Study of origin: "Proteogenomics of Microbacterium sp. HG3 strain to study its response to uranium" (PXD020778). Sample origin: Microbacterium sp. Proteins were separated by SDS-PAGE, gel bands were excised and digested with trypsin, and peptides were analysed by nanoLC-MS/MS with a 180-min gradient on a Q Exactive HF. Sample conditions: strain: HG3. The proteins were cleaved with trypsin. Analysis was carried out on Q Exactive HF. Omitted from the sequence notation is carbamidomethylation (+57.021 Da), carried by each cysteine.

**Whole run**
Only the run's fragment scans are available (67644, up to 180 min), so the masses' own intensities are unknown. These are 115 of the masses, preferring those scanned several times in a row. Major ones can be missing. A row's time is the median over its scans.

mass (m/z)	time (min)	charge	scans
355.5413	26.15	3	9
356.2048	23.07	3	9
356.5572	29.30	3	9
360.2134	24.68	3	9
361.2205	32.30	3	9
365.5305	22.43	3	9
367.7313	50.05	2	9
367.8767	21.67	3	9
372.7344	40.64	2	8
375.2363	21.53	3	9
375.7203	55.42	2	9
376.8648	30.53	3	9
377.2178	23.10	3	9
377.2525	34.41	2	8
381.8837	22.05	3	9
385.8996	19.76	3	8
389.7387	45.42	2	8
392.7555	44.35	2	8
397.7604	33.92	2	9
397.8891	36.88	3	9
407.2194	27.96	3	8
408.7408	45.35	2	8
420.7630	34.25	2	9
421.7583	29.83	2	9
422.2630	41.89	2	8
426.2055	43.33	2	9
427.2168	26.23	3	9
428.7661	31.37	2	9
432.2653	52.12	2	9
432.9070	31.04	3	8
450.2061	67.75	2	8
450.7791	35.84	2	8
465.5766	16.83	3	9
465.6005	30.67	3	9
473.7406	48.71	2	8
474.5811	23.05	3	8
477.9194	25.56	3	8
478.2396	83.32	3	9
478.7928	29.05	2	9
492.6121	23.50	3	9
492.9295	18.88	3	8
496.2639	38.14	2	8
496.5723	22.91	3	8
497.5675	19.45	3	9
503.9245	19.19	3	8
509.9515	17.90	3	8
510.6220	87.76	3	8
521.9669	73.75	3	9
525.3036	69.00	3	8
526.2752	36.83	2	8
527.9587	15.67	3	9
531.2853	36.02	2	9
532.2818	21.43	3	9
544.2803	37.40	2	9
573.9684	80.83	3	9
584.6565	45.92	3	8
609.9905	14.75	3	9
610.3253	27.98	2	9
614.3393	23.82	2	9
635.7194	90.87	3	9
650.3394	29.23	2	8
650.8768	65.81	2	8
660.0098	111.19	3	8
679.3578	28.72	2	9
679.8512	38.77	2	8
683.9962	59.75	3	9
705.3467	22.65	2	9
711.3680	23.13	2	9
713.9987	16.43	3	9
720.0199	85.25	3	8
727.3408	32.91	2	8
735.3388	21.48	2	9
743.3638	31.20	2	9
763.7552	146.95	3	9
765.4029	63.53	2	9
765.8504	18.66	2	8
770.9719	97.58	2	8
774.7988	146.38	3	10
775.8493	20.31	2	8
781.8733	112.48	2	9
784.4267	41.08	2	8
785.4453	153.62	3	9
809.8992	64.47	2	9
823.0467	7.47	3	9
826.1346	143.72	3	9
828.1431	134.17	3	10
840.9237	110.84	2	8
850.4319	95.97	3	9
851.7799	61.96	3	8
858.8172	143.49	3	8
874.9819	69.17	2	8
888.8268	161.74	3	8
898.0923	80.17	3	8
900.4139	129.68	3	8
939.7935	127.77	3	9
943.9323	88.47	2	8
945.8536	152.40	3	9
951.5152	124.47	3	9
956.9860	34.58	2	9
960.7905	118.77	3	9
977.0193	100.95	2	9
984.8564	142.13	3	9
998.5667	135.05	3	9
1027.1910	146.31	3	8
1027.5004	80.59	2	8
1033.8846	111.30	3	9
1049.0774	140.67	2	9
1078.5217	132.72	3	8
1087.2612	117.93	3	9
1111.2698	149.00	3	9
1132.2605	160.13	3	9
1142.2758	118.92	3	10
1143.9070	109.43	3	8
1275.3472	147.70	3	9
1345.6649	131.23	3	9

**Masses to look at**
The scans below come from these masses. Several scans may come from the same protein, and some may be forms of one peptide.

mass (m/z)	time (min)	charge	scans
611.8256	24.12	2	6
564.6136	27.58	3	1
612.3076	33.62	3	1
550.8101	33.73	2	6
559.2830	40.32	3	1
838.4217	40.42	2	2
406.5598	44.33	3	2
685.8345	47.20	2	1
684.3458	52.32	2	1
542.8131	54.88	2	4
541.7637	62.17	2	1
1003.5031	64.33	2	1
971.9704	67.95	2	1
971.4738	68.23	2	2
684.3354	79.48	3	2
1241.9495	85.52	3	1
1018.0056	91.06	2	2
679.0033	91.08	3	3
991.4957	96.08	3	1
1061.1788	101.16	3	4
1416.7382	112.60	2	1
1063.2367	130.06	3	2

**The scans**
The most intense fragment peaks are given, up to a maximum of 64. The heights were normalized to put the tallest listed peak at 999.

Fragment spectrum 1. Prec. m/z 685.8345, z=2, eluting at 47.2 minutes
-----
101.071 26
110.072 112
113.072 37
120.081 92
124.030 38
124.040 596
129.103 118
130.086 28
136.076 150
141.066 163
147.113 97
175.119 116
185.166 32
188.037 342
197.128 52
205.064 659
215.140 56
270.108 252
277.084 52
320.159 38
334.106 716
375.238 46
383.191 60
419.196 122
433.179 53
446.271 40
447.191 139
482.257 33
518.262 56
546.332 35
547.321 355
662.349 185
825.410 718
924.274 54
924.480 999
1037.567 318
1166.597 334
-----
Ions assigned:
  175.119 y1+ +R
  375.238 y3+ +SL
  446.271 y4+ +A
  547.321 y5+ +T
  662.349 y6+ +D
  825.410 y7+ +Y
  924.480 y8+ +V
  1037.567 y9+ +I
  1166.597 y10+ +E
  205.064 b2+ +GM[Oxidation]
  334.106 b3+ +E
  447.191 b4+ +I
  141.066 b2-CH4SO+
  270.108 b3-CH4SO+
  383.191 b4-CH4SO+
  419.196 a4+
  277.084 int M[Oxidation]E
  136.076 immonium Y
Proposed peptide: GM[Oxidation]EIVYDTASLR
Est. probability: 0.99
Source protein: Carbamoyl phosphate synthase large chain (carB, A0AAJ5VEA5, Microbacterium maritypicum)

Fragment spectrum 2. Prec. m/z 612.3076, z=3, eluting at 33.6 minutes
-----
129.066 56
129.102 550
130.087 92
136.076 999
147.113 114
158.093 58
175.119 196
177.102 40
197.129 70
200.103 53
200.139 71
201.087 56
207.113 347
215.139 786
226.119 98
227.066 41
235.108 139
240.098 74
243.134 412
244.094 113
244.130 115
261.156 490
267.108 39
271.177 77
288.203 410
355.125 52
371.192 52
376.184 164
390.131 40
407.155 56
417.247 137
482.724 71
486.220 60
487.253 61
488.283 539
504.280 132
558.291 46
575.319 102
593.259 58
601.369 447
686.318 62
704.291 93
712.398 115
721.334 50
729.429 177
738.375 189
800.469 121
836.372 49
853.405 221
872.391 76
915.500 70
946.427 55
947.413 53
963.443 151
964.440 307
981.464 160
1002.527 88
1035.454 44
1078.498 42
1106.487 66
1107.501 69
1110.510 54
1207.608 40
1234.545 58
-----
Ions assigned:
  175.119 y1+ +R
  288.203 y2+ +L
  417.247 y3+ +E
  488.283 y4+ +A
  601.369 y5+ +L
  729.429 y6+ +Q
  800.469 y7+ +A
  915.500 y8+ +D
  1002.527 y9+ +S
  235.108 b2+ +YA
  686.318 b6+
  1035.454 b9+ +FSD
  1106.487 b10+ +A
  1234.545 b11+ +Q
  158.093 y1-NH3+
  271.177 y2-NH3+
  712.398 y6-NH3+
  207.113 a2+
  1078.498 a10+
  200.103 int AQ
  200.139 int AK
  201.087 int AE
  215.139 int EL-CO
  243.134 int EL
  267.108 int EH
  407.155 int GFSD
  136.076 immonium Y
Proposed peptide: YAKEHGFSDAQLAELR
Est. probability: 0.50
Competing matches: YAKEHGFSDAQLAEIR (0.50)
Source protein: Carbamoyl phosphate synthase large chain (carB, A0AAJ5VEA5, Microbacterium maritypicum)

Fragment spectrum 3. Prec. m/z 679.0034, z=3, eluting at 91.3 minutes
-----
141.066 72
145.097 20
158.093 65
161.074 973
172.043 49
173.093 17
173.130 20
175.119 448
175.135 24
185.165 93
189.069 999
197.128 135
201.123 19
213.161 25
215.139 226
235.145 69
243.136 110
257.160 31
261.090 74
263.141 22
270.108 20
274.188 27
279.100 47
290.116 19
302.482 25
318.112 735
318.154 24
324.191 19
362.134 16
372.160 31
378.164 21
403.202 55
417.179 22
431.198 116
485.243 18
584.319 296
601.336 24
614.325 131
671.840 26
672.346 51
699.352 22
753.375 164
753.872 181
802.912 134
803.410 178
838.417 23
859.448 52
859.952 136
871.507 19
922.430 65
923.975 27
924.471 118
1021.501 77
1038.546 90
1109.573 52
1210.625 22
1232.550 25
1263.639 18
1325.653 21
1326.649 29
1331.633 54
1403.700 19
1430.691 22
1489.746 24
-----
Ions assigned:
  175.119 y1+ +R
  274.188 y2+ +V
  584.319 y4+ +YF
  699.352 y5+ +D
  614.325 y10++
  671.840 y11++ +D
  753.375 y12++ +Y
  802.912 y13++ +V
  859.448 y14++ +I
  923.975 y15++ +E
  189.069 b2+ +GM
  318.112 b3+ +E
  431.198 b4+ +I
  158.093 y1-NH3+
  257.160 y2-NH3+
  838.417 y6-NH3+
  1038.546 y8-NH3+
  1109.573 y9-NH3+
  1210.625 y10-NH3+
  1325.653 y11-NH3+
  922.430 b16-NH3++
  161.074 a2+
  290.116 a3+
  403.202 a4+
  145.097 int TA-CO
  173.093 int TA
  173.130 int SL-CO
  185.165 int IV-CO
  201.123 int SL
  213.161 int IV
  215.139 int EI-CO
  235.145 int VY-CO
  243.136 int EI
  261.090 int ME
  263.141 int VY
  279.100 int YD
  378.164 int VYD
  753.872 y12++ iso1
  803.410 y13++ iso1
  1326.649 y11-NH3+ iso1
Proposed peptide: GMEIVYDTASLRDYFVR
Est. probability: 0.99
Source protein: Carbamoyl phosphate synthase large chain (carB, A0AAJ5VEA5, Microbacterium maritypicum)

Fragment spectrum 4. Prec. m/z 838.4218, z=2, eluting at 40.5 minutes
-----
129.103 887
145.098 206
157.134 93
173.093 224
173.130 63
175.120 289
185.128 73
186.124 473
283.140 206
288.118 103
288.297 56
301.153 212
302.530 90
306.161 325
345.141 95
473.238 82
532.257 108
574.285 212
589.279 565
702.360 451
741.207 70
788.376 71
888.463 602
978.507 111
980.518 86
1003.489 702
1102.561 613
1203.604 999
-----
Ions assigned:
  175.120 y1+ +R
  306.161 y2+ +M
  532.257 y4+ +PE
  589.279 y5+ +G
  702.360 y6+ +L
  888.463 y8+ +SV
  1003.489 y9+ +D
  1102.561 y10+ +V
  1203.604 y11+ +T
  173.093 b2+ +TA
  288.118 b3+ +D
  345.141 b4+ +G
  473.238 b5+ +K
  574.285 b6+ +T
  788.376 b8+ +VD
  145.098 a2+
  186.124 int GK
  301.153 int DGK
Proposed peptide: TADGKTVDSVLGPEMR
Est. probability: 0.99
Source protein: Carbamoyl phosphate synthase large chain (carB, A0AAJ5VEA5, Microbacterium maritypicum)

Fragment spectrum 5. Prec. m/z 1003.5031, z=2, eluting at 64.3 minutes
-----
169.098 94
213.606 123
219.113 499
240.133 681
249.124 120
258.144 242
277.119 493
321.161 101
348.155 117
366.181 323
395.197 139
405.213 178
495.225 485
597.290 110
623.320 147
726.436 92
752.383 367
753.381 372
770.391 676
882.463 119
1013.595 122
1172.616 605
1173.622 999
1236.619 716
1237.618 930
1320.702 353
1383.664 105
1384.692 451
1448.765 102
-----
Ions assigned:
  395.197 y3+ +TM[Oxidation]K
  597.290 y5+ +TT
  882.463 y8+ +ATL
  1236.619 y12+
  219.113 b2+ +FA
  366.181 b3+ +F
  495.225 b4+ +E
  623.320 b5+ +K
  770.391 b6+ +F
  277.119 y2-NH3+
  1172.616 y12-CH4SO+
  752.383 b6-H2O+
  169.098 int PA
  240.133 int PAA
  258.144 int EK
  348.155 int AFE
  405.213 int FEK
  1237.618 y12+ iso1
Proposed peptide: FAFEKFPAADATLTTTM[Oxidation]K
Est. probability: 0.90
Source protein: Carbamoyl phosphate synthase large chain (carB, A0AAJ5VEA5, Microbacterium maritypicum)

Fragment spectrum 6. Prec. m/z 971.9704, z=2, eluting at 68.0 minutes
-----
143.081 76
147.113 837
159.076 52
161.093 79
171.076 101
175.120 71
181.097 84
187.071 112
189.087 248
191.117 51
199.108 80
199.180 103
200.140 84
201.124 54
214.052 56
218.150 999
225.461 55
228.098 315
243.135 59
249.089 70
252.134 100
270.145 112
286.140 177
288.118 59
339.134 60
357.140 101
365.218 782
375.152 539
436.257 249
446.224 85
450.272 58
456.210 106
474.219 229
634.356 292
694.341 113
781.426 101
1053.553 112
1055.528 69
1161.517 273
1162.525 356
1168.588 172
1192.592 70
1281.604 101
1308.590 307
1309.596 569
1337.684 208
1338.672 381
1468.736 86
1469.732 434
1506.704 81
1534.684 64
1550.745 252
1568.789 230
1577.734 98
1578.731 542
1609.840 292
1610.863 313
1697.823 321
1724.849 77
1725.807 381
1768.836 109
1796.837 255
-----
Ions assigned: none
Proposed peptide: not identified

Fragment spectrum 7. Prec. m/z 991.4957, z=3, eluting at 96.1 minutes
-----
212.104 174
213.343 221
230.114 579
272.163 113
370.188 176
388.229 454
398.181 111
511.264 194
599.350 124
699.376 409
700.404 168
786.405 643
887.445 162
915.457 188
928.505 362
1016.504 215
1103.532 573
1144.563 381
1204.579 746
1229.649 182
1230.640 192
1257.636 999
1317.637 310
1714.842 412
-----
Ions assigned:
  388.229 y4+
  699.376 y7+ +PVD
  786.405 y8+ +S
  915.457 y9+ +E
  1016.504 y10+ +T
  1103.532 y11+ +S
  1204.579 y12+ +T
  1714.842 y17+
  887.445 b8+
  1144.563 b10+ +WA
  1257.636 b11+ +L
  1229.649 a11+
  212.104 int PGG
  398.181 int PGGW
  511.264 int PGGWL
Proposed peptide: TREPFAGQWALPGGWLTSTESPVDAAAR picked at isotope +1
Est. probability: 0.90

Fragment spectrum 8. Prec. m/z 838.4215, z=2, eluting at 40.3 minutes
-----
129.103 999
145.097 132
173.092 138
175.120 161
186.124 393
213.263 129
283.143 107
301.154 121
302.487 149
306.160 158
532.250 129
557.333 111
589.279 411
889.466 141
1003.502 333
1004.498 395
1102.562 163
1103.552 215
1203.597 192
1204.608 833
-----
The same precursor as scan 4 and at about the same time. Recurring here: that scan's b2+, y1+, y2+, y4+, y5+, y9+, y10+ and y11+.
Ions assigned:
  175.120 y1+ +R
  306.160 y2+ +M
  532.250 y4+ +PE
  589.279 y5+ +G
  1003.502 y9+
  1102.562 y10+ +V
  1203.597 y11+ +T
  173.092 b2+ +TA
  145.097 a2+
  301.154 int DGK
  1004.498 y9+ iso1
Proposed peptide: TADGKTVDSVLGPEMR
Est. probability: 0.99
Source protein: Carbamoyl phosphate synthase large chain (carB, A0AAJ5VEA5, Microbacterium maritypicum)

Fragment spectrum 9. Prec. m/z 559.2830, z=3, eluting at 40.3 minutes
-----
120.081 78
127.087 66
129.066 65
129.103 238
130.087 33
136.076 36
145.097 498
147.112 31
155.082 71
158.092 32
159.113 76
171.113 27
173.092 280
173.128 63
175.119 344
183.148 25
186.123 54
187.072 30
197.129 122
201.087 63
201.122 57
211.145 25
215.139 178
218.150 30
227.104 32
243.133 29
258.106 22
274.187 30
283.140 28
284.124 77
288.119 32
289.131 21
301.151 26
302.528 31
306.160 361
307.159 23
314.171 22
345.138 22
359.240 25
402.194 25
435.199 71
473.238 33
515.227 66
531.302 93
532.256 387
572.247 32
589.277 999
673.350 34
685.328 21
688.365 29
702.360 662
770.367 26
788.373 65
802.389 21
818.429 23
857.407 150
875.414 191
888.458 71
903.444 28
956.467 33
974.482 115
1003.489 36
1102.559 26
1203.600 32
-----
The same neutral mass as scan 8, in a different charge state and at about the same time. The peaks in common include scan 8's b2+, y1+, y2+, y4+, y5+, y9+, y10+ and y11+.
Ions assigned:
  175.119 y1+ +R
  306.160 y2+ +M
  435.199 y3+ +E
  532.256 y4+ +P
  589.277 y5+ +G
  702.360 y6+ +L
  888.458 y8+ +SV
  1003.489 y9+ +D
  1102.559 y10+ +V
  1203.600 y11+ +T
  173.092 b2+ +TA
  288.119 b3+ +D
  345.138 b4+ +G
  473.238 b5+ +K
  673.350 b7+ +TV
  788.373 b8+ +D
  875.414 b9+ +S
  974.482 b10+ +V
  158.092 y1-NH3+
  289.131 y2-NH3+
  515.227 y4-NH3+
  572.247 y5-NH3+
  685.328 y6-NH3+
  155.082 b2-H2O+
  770.367 b8-H2O+
  857.407 b9-H2O+
  956.467 b10-H2O+
  145.097 a2+
  171.113 int LG
  173.128 int TV-CO
  186.123 int GK
  187.072 int AD
  201.122 int TV
  227.104 int PE
  284.124 int GPE
  301.151 int DGK
Proposed peptide: TADGKTVDSVLGPEMR
Est. probability: 0.99
Source protein: Carbamoyl phosphate synthase large chain (carB, A0AAJ5VEA5, Microbacterium maritypicum)

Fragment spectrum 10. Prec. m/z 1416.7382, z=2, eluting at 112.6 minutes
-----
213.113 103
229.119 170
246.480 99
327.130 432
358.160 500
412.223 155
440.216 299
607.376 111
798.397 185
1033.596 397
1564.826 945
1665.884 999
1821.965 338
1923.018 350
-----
Ions assigned:
  607.376 y5+
  1033.596 y9+
  1564.826 y14+
  1665.884 y15+ +T
  1821.965 y17+ +GV
  1923.018 y18+ +T
  229.119 b2+ +LD
  358.160 b3+ +E
  327.130 int PND
  440.216 int IPND
Proposed peptide: LDEIPNDITGVTPASFEPTLDYVVVK
Est. probability: 0.90
Source protein: Carbamoyl phosphate synthase large chain (carB, A0AAJ5VEA5, Microbacterium maritypicum)

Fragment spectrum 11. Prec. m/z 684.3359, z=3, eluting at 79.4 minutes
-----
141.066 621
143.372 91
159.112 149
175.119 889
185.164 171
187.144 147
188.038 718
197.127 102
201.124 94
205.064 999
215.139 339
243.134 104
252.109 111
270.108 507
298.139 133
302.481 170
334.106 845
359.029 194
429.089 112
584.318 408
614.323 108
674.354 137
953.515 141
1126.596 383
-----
Compared with scan 3, the neutral mass is about 16.00 Da heavier. The peaks in common include scan 3's y1+, y4+ and y10++. Moved by the same mass: that scan's b2+ to 205.064, b3+ to 334.106.
Ions assigned:
  175.119 y1+ +R
  584.318 y4+ +YFV
  1126.596 y9+
  614.323 y10++ +T
  205.064 b2+ +GM[Oxidation]
  334.106 b3+ +E
  141.066 b2-CH4SO+
  270.108 b3-CH4SO+
  201.124 int SL
  215.139 int EI-CO
  243.134 int EI
Proposed peptide: GM[Oxidation]EIVYDTASLRDYFVR
Est. probability: 0.90
Source protein: Carbamoyl phosphate synthase large chain (carB, A0AAJ5VEA5, Microbacterium maritypicum)

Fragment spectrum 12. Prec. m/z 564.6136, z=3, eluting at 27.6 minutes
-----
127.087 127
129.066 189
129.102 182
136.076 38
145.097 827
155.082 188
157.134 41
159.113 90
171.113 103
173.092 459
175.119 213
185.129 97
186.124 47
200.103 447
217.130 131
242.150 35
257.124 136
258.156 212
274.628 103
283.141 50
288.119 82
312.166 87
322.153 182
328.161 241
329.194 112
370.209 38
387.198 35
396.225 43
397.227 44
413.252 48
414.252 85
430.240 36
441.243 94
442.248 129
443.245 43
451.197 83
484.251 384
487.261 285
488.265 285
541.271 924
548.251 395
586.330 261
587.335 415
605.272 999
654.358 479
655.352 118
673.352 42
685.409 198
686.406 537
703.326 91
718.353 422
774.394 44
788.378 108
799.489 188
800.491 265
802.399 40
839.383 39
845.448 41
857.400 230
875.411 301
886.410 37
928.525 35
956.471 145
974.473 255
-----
Relative to scan 4, this peptide measures about 15.99 Da heavier. Recurring here: scan 4's b2+, b3+, b8+ and y1+. Shifted by that mass: that scan's y2+ to 322.153, y4+ to 548.251, y5+ to 605.272, y6+ to 718.353.
Ions assigned:
  175.119 y1+ +R
  322.153 y2+ +M[Oxidation]
  451.197 y3+ +E
  548.251 y4+ +P
  274.628 y4++
  605.272 y5+ +G
  718.353 y6+ +L
  173.092 b2+ +TA
  288.119 b3+ +D
  673.352 b7+
  788.378 b8+ +D
  875.411 b9+ +S
  974.473 b10+ +V
  258.156 y2-CH4SO+
  387.198 y3-CH4SO+
  484.251 y4-CH4SO+
  541.271 y5-CH4SO+
  654.358 y6-CH4SO+
  155.082 b2-H2O+
  857.400 b9-H2O+
  956.471 b10-H2O+
  145.097 a2+
  171.113 int LG
  186.124 int GK
Proposed peptide: TADGKTVDSVLGPEM[Oxidation]R
Est. probability: 0.99
Source protein: Carbamoyl phosphate synthase large chain (carB, A0AAJ5VEA5, Microbacterium maritypicum)
Apparently also in the isolation window: AGAQIVVGTPGR [z=2] - b2+ 129.066, b3+ 200.103, b4+ 328.161, y3+ 329.194, y4+ 430.240, b5+ 441.243, y5+ 487.261, y6+ 586.330

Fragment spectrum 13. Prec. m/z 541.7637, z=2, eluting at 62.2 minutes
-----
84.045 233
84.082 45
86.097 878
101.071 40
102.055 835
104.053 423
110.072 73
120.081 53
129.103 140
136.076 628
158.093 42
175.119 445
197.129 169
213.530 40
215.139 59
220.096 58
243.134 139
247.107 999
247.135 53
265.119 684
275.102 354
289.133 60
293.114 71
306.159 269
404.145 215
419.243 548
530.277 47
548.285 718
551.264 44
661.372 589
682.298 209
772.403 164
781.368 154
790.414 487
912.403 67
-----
Ions assigned:
  175.119 y1+ +R
  306.159 y2+ +M
  419.243 y3+ +L
  548.285 y4+ +E
  661.372 y5+ +L
  790.414 y6+ +E
  293.114 b2+ +EY
  158.093 y1-NH3+
  289.133 y2-NH3+
  530.277 y4-H2O+
  772.403 y6-H2O+
  275.102 b2-H2O+
  404.145 b3-H2O+
  102.055 a1+
  265.119 a2+
  215.139 int EL-CO
  243.134 int EL
  84.045 immonium E-H2O
  86.097 immonium L/I
  104.053 immonium M
  136.076 immonium Y
Proposed peptide: EYELELMR
Est. probability: 0.99
Source protein: Carbamoyl phosphate synthase large chain (carB, A0AAJ5VEA5, Microbacterium maritypicum)

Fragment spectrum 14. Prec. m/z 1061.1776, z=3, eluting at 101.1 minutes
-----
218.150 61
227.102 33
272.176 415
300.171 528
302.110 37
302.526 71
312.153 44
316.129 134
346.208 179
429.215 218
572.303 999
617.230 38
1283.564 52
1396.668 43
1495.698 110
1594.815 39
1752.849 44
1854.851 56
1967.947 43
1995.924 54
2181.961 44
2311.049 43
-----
Ions assigned:
  218.150 y2+ +AK
  346.208 y4+ +GA
  572.303 y6+ +PE
  1854.851 y17+
  1967.947 y18+ +I
  300.171 b2+ +IW
  429.215 b3+ +E
  272.176 a2+
  227.102 int PE
  312.153 int VDP
  316.129 int WE
Proposed peptide: IWEWDQSAVVIGSFQSYRNEVDPEGAAK
Est. probability: 0.70
Competing matches: IWEWNESAVVIGSFQSYRNEVDPEGAAK (0.20)

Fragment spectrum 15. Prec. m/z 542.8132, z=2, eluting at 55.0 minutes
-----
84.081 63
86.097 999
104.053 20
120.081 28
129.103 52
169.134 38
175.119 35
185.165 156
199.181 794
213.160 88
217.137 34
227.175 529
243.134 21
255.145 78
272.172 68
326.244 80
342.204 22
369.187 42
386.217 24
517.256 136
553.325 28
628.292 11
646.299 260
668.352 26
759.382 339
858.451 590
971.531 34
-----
Ions assigned:
  175.119 y1+ +R
  272.172 y2+ +P
  386.217 y3+ +N
  517.256 y4+ +M
  646.299 y5+ +E
  759.382 y6+ +I
  858.451 y7+ +V
  971.531 y8+ +I
  227.175 b2+ +II
  326.244 b3+ +V
  255.145 y2-NH3+
  369.187 y3-NH3+
  628.292 y5-H2O+
  199.181 a2+
  185.165 int IV-CO
  213.160 int IV
  243.134 int IE
  342.204 int VIE
  86.097 immonium L/I
  104.053 immonium M
Proposed peptide: IIVIEMNPR
Est. probability: 0.99
Source protein: Carbamoyl phosphate synthase large chain (carB, A0AAJ5VEA5, Microbacterium maritypicum)

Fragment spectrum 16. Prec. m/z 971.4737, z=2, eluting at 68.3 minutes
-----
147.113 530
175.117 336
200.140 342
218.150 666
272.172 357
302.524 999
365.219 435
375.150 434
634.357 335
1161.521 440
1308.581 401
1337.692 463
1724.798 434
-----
Ions assigned:
  147.113 y1+ +K
  218.150 y2+ +A
  365.219 y3+ +F
  634.357 y6+ +PTA
  1337.692 y12+
  375.150 b4+
  1161.521 b11+
  1308.581 b12+ +F
  1724.798 b16+
  200.140 y2-H2O+
Proposed peptide: STGEVMGIDRDFPTAFAK
Est. probability: 0.45
Competing matches: STGEVMGLDRDFPTAFAK (0.45)
Source protein: Carbamoyl phosphate synthase large chain (carB, A0AAJ5VEA5, Microbacterium maritypicum)

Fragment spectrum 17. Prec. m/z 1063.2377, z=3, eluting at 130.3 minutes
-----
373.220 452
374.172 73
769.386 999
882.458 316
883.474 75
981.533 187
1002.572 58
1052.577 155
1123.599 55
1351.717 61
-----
Ions assigned:
  373.220 y3+ +PTR
  769.386 y7+
  882.458 y8+ +I
  981.533 y9+ +V
  1052.577 y10+ +A
  1123.599 y11+ +A
  1351.717 y13+ +VE
  374.172 int PFE
Proposed peptide: ISPFELESVLLEHELVVEAAVIPSPDPTR picked at isotope +1
Est. probability: 0.85

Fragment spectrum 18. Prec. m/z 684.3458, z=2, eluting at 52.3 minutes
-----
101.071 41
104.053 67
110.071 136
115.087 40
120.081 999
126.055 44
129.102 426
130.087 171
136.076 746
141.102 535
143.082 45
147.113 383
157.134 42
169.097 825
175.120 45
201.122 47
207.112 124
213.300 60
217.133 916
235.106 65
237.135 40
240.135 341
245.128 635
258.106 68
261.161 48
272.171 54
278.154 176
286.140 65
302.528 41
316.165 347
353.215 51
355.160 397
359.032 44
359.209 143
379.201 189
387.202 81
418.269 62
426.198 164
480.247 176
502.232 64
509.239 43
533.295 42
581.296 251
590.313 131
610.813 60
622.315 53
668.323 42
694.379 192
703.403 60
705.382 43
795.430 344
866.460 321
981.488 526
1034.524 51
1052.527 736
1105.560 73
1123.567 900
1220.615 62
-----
Ions assigned:
  147.113 y1+ +K
  278.154 y2+ +M
  379.201 y3+ +T
  480.247 y4+ +T
  581.296 y5+ +T
  694.379 y6+ +L
  795.430 y7+ +T
  866.460 y8+ +A
  981.488 y9+ +D
  1052.527 y10+ +A
  1123.567 y11+ +A
  1220.615 y12+ +P
  610.813 y12++
  245.128 b2+ +FP
  316.165 b3+ +A
  387.202 b4+ +A
  502.232 b5+ +D
  129.102 y1-H2O+
  130.087 y1-NH3+
  1034.524 y10-H2O+
  1105.560 y11-H2O+
  217.133 a2+
  359.209 a4+
  115.087 int AA-CO
  141.102 int PA-CO
  143.082 int AA
  169.097 int PA
  240.135 int PAA
  258.106 int AAD
  355.160 int PAAD
  426.198 int PAADA
  104.053 immonium M
  120.081 immonium F
Proposed peptide: FPAADATLTTTMK
Est. probability: 0.99
Source protein: Carbamoyl phosphate synthase large chain (carB, A0AAJ5VEA5, Microbacterium maritypicum)

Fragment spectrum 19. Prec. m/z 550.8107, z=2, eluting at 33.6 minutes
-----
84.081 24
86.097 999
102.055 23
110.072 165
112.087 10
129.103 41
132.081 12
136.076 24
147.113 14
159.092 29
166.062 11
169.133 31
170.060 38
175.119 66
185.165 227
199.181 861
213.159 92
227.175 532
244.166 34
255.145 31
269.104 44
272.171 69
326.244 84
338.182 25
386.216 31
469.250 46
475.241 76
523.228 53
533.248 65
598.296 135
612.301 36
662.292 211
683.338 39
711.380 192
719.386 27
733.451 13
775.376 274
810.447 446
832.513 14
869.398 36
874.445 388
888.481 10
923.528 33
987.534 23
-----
Compared with scan 15, this peptide measures about 15.99 Da heavier. Shared peaks include that scan's b2+, b3+, y1+, y2+ and y3+. Moved by the same mass: that scan's y4+ to 533.248, y5+ to 662.292, y6+ to 775.376, y7+ to 874.445, y8+ to 987.534.
Ions assigned:
  175.119 y1+ +R
  272.171 y2+ +P
  386.216 y3+ +N
  533.248 y4+ +M[Oxidation]
  662.292 y5+ +E
  775.376 y6+ +I
  874.445 y7+ +V
  987.534 y8+ +I
  227.175 b2+ +II
  326.244 b3+ +V
  255.145 y2-NH3+
  469.250 y4-CH4SO+
  598.296 y5-CH4SO+
  711.380 y6-CH4SO+
  810.447 y7-CH4SO+
  923.528 y8-CH4SO+
  199.181 a2+
  185.165 int IV-CO
  213.159 int IV
  86.097 immonium L/I
  102.055 immonium E
  112.087 immonium R-NH3
Proposed peptide: IIVIEM[Oxidation]NPR
Est. probability: 0.99
Source protein: Carbamoyl phosphate synthase large chain (carB, A0AAJ5VEA5, Microbacterium maritypicum)

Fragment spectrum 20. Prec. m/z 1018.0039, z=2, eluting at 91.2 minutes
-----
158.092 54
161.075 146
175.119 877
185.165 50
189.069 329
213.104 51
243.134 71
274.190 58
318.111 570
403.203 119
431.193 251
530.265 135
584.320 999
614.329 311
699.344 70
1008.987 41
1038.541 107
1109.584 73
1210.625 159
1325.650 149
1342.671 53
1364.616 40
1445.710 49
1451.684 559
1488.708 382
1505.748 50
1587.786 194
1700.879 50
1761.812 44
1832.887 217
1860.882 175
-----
Same neutral mass as scan 3, in a different charge state and at about the same time. Recurring here: that scan's b2+, b3+, b4+, y1+, y2+, y4+, y5+ and y10++.
Ions assigned:
  175.119 y1+ +R
  274.190 y2+ +V
  584.320 y4+ +YF
  699.344 y5+ +D
  614.329 y10++
  1342.671 y11+ +D
  1505.748 y12+ +Y
  189.069 b2+ +GM
  318.111 b3+ +E
  431.193 b4+ +I
  530.265 b5+ +V
  1451.684 b13+
  1761.812 b15+ +YF
  1860.882 b16+ +V
  158.092 y1-NH3+
  1038.541 y8-NH3+
  1109.584 y9-NH3+
  1210.625 y10-NH3+
  1325.650 y11-NH3+
  1488.708 y12-NH3+
  1587.786 y13-NH3+
  1700.879 y14-NH3+
  161.075 a2+
  403.203 a4+
  1832.887 a16+
  1008.987 parent-H2O++
  243.134 int EI
Proposed peptide: GMEIVYDTASLRDYFVR
Est. probability: 0.99
Source protein: Carbamoyl phosphate synthase large chain (carB, A0AAJ5VEA5, Microbacterium maritypicum)

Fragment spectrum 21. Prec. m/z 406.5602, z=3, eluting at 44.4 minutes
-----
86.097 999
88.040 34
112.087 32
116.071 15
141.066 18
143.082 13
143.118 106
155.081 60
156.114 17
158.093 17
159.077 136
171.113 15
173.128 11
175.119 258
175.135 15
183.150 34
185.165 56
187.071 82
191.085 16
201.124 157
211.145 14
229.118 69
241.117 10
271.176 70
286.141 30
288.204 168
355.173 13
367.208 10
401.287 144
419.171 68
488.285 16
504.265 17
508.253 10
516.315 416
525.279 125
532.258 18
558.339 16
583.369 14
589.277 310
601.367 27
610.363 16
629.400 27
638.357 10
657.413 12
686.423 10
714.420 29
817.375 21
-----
Ions assigned:
  175.119 y1+ +R
  288.204 y2+ +I
  401.287 y3+ +I
  516.315 y4+ +D
  629.400 y5+ +I
  686.423 y6+ +G
  419.171 b3+ +M[Oxidation]RD
  532.258 b4+ +I
  589.277 b5+ +G
  158.093 y1-NH3+
  271.176 y2-NH3+
  355.173 b3-CH4SO+
  525.279 b5-CH4SO+
  286.141 b5-H2O++
  143.118 int IG-CO
  171.113 int IG
  201.124 int DI-CO
  229.118 int DI
  86.097 immonium L/I
  88.040 immonium D
  112.087 immonium R-NH3
Proposed peptide: M[Oxidation]RDIGIDIIR
Est. probability: 0.99
Source protein: Carbamoyl phosphate synthase large chain (carB, A0AAJ5VEA5, Microbacterium maritypicum)

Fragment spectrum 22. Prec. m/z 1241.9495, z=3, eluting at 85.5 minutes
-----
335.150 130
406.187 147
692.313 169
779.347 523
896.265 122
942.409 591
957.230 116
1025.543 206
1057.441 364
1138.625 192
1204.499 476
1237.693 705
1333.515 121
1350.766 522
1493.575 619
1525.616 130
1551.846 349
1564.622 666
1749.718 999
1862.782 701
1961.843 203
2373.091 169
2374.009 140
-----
Ions assigned:
  335.150 y2+ +CR
  406.187 y3+ +A
  692.313 y6+ +GTQ
  779.347 y7+ +S
  942.409 y8+ +Y
  1057.441 y9+ +D
  1204.499 y10+ +F
  1493.575 y12+ +CE
  1564.622 y13+ +A
  1749.718 y15+ +GQ
  1862.782 y16+ +I
  1961.843 y17+ +V
  2373.091 y22+
  1025.543 b9+
  1138.625 b10+ +L
  1237.693 b11+ +V
  1350.766 b12+ +I
  1551.846 b15+ +GSG
Proposed peptide: PKRDDINSVLVIGSGPIVIGQACEFDYSGTQACR picked at isotope +1
Est. probability: 0.95
Competing matches: KPRDDINSVLVIGSGPIVIGQACEFDYSGTQACR picked at isotope +1 (0.05)
Source protein: Carbamoyl phosphate synthase large chain (carB, A0AAJ5VEA5, Microbacterium maritypicum)

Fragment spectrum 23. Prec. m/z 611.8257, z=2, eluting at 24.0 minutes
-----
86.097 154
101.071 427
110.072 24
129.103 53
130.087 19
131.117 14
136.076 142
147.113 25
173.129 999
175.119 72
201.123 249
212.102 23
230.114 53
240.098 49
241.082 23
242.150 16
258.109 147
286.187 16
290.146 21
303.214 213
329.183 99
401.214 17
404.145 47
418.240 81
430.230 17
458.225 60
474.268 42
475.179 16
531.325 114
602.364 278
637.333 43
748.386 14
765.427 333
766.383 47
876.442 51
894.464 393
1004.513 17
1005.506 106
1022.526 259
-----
Ions assigned:
  147.113 y1+ +K
  303.214 y2+ +R
  418.240 y3+ +D
  531.325 y4+ +L
  602.364 y5+ +A
  765.427 y6+ +Y
  894.464 y7+ +E
  1022.526 y8+ +Q
  201.123 b2+ +SL
  329.183 b3+ +Q
  458.225 b4+ +E
  129.103 y1-H2O+
  130.087 y1-NH3+
  286.187 y2-NH3+
  401.214 y3-NH3+
  1004.513 y8-H2O+
  1005.506 y8-NH3+
  173.129 a2+
  430.230 a4+
  230.114 int QE-CO
  240.098 int QE-H2O
  242.150 int LQ
  258.109 int QE
  86.097 immonium L/I
  101.071 immonium Q
  136.076 immonium Y
Proposed peptide: SLQEYALDRK
Est. probability: 0.99
Source protein: Carbamoyl phosphate synthase large chain (carB, A0AAJ5VEA5, Microbacterium maritypicum)

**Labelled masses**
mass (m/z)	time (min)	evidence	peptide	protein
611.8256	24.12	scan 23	SLQEYALDRK	carB
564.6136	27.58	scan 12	TADGKTVDSVLGPEM[Oxidation]R	carB
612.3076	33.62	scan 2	YAKEHGFSDAQLAELR (I or L uncertain)	carB
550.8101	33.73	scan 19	IIVIEM[Oxidation]NPR	carB
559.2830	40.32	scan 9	TADGKTVDSVLGPEMR	carB
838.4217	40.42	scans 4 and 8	TADGKTVDSVLGPEMR	carB
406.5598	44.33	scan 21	M[Oxidation]RDIGIDIIR	carB
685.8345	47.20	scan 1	GM[Oxidation]EIVYDTASLR	carB
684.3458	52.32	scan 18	FPAADATLTTTMK	carB
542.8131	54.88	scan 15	IIVIEMNPR	carB
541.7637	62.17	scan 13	EYELELMR	carB
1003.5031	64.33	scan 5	FAFEKFPAADATLTTTM[Oxidation]K	carB
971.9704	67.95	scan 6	unknown	-
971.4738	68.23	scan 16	STGEVMGIDRDFPTAFAK (I or L uncertain)	carB
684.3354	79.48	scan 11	GM[Oxidation]EIVYDTASLRDYFVR	carB
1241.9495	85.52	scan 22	PKRDDINSVLVIGSGPIVIGQACEFDYSGTQACR picked at isotope +1	carB
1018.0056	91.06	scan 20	GMEIVYDTASLRDYFVR	carB
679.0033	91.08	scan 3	GMEIVYDTASLRDYFVR	carB
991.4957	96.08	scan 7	TREPFAGQWALPGGWLTSTESPVDAAAR picked at isotope +1	-
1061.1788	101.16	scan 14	IWEWDQSAVVIGSFQSYRNEVDPEGAAK (uncertain)	-
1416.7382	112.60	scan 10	LDEIPNDITGVTPASFEPTLDYVVVK	carB
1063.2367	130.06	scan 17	ISPFELESVLLEHELVVEAAVIPSPDPTR picked at isotope +1	-

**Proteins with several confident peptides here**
- Scans 1, 2, 3, 4, 5, 8, 9, 10, 11, 12, 13, 15, 16, 18, 19, 20, 21, 22 and 23: 13 peptides of Carbamoyl phosphate synthase large chain (carB, A0AAJ5VEA5, Microbacterium maritypicum). These scans cover residues 2-35, 215-222, 264-273, 295-303, 332-357, 361-378, 485-500, 721-737, 911-944 and 1083-1092 of its 1095 residues.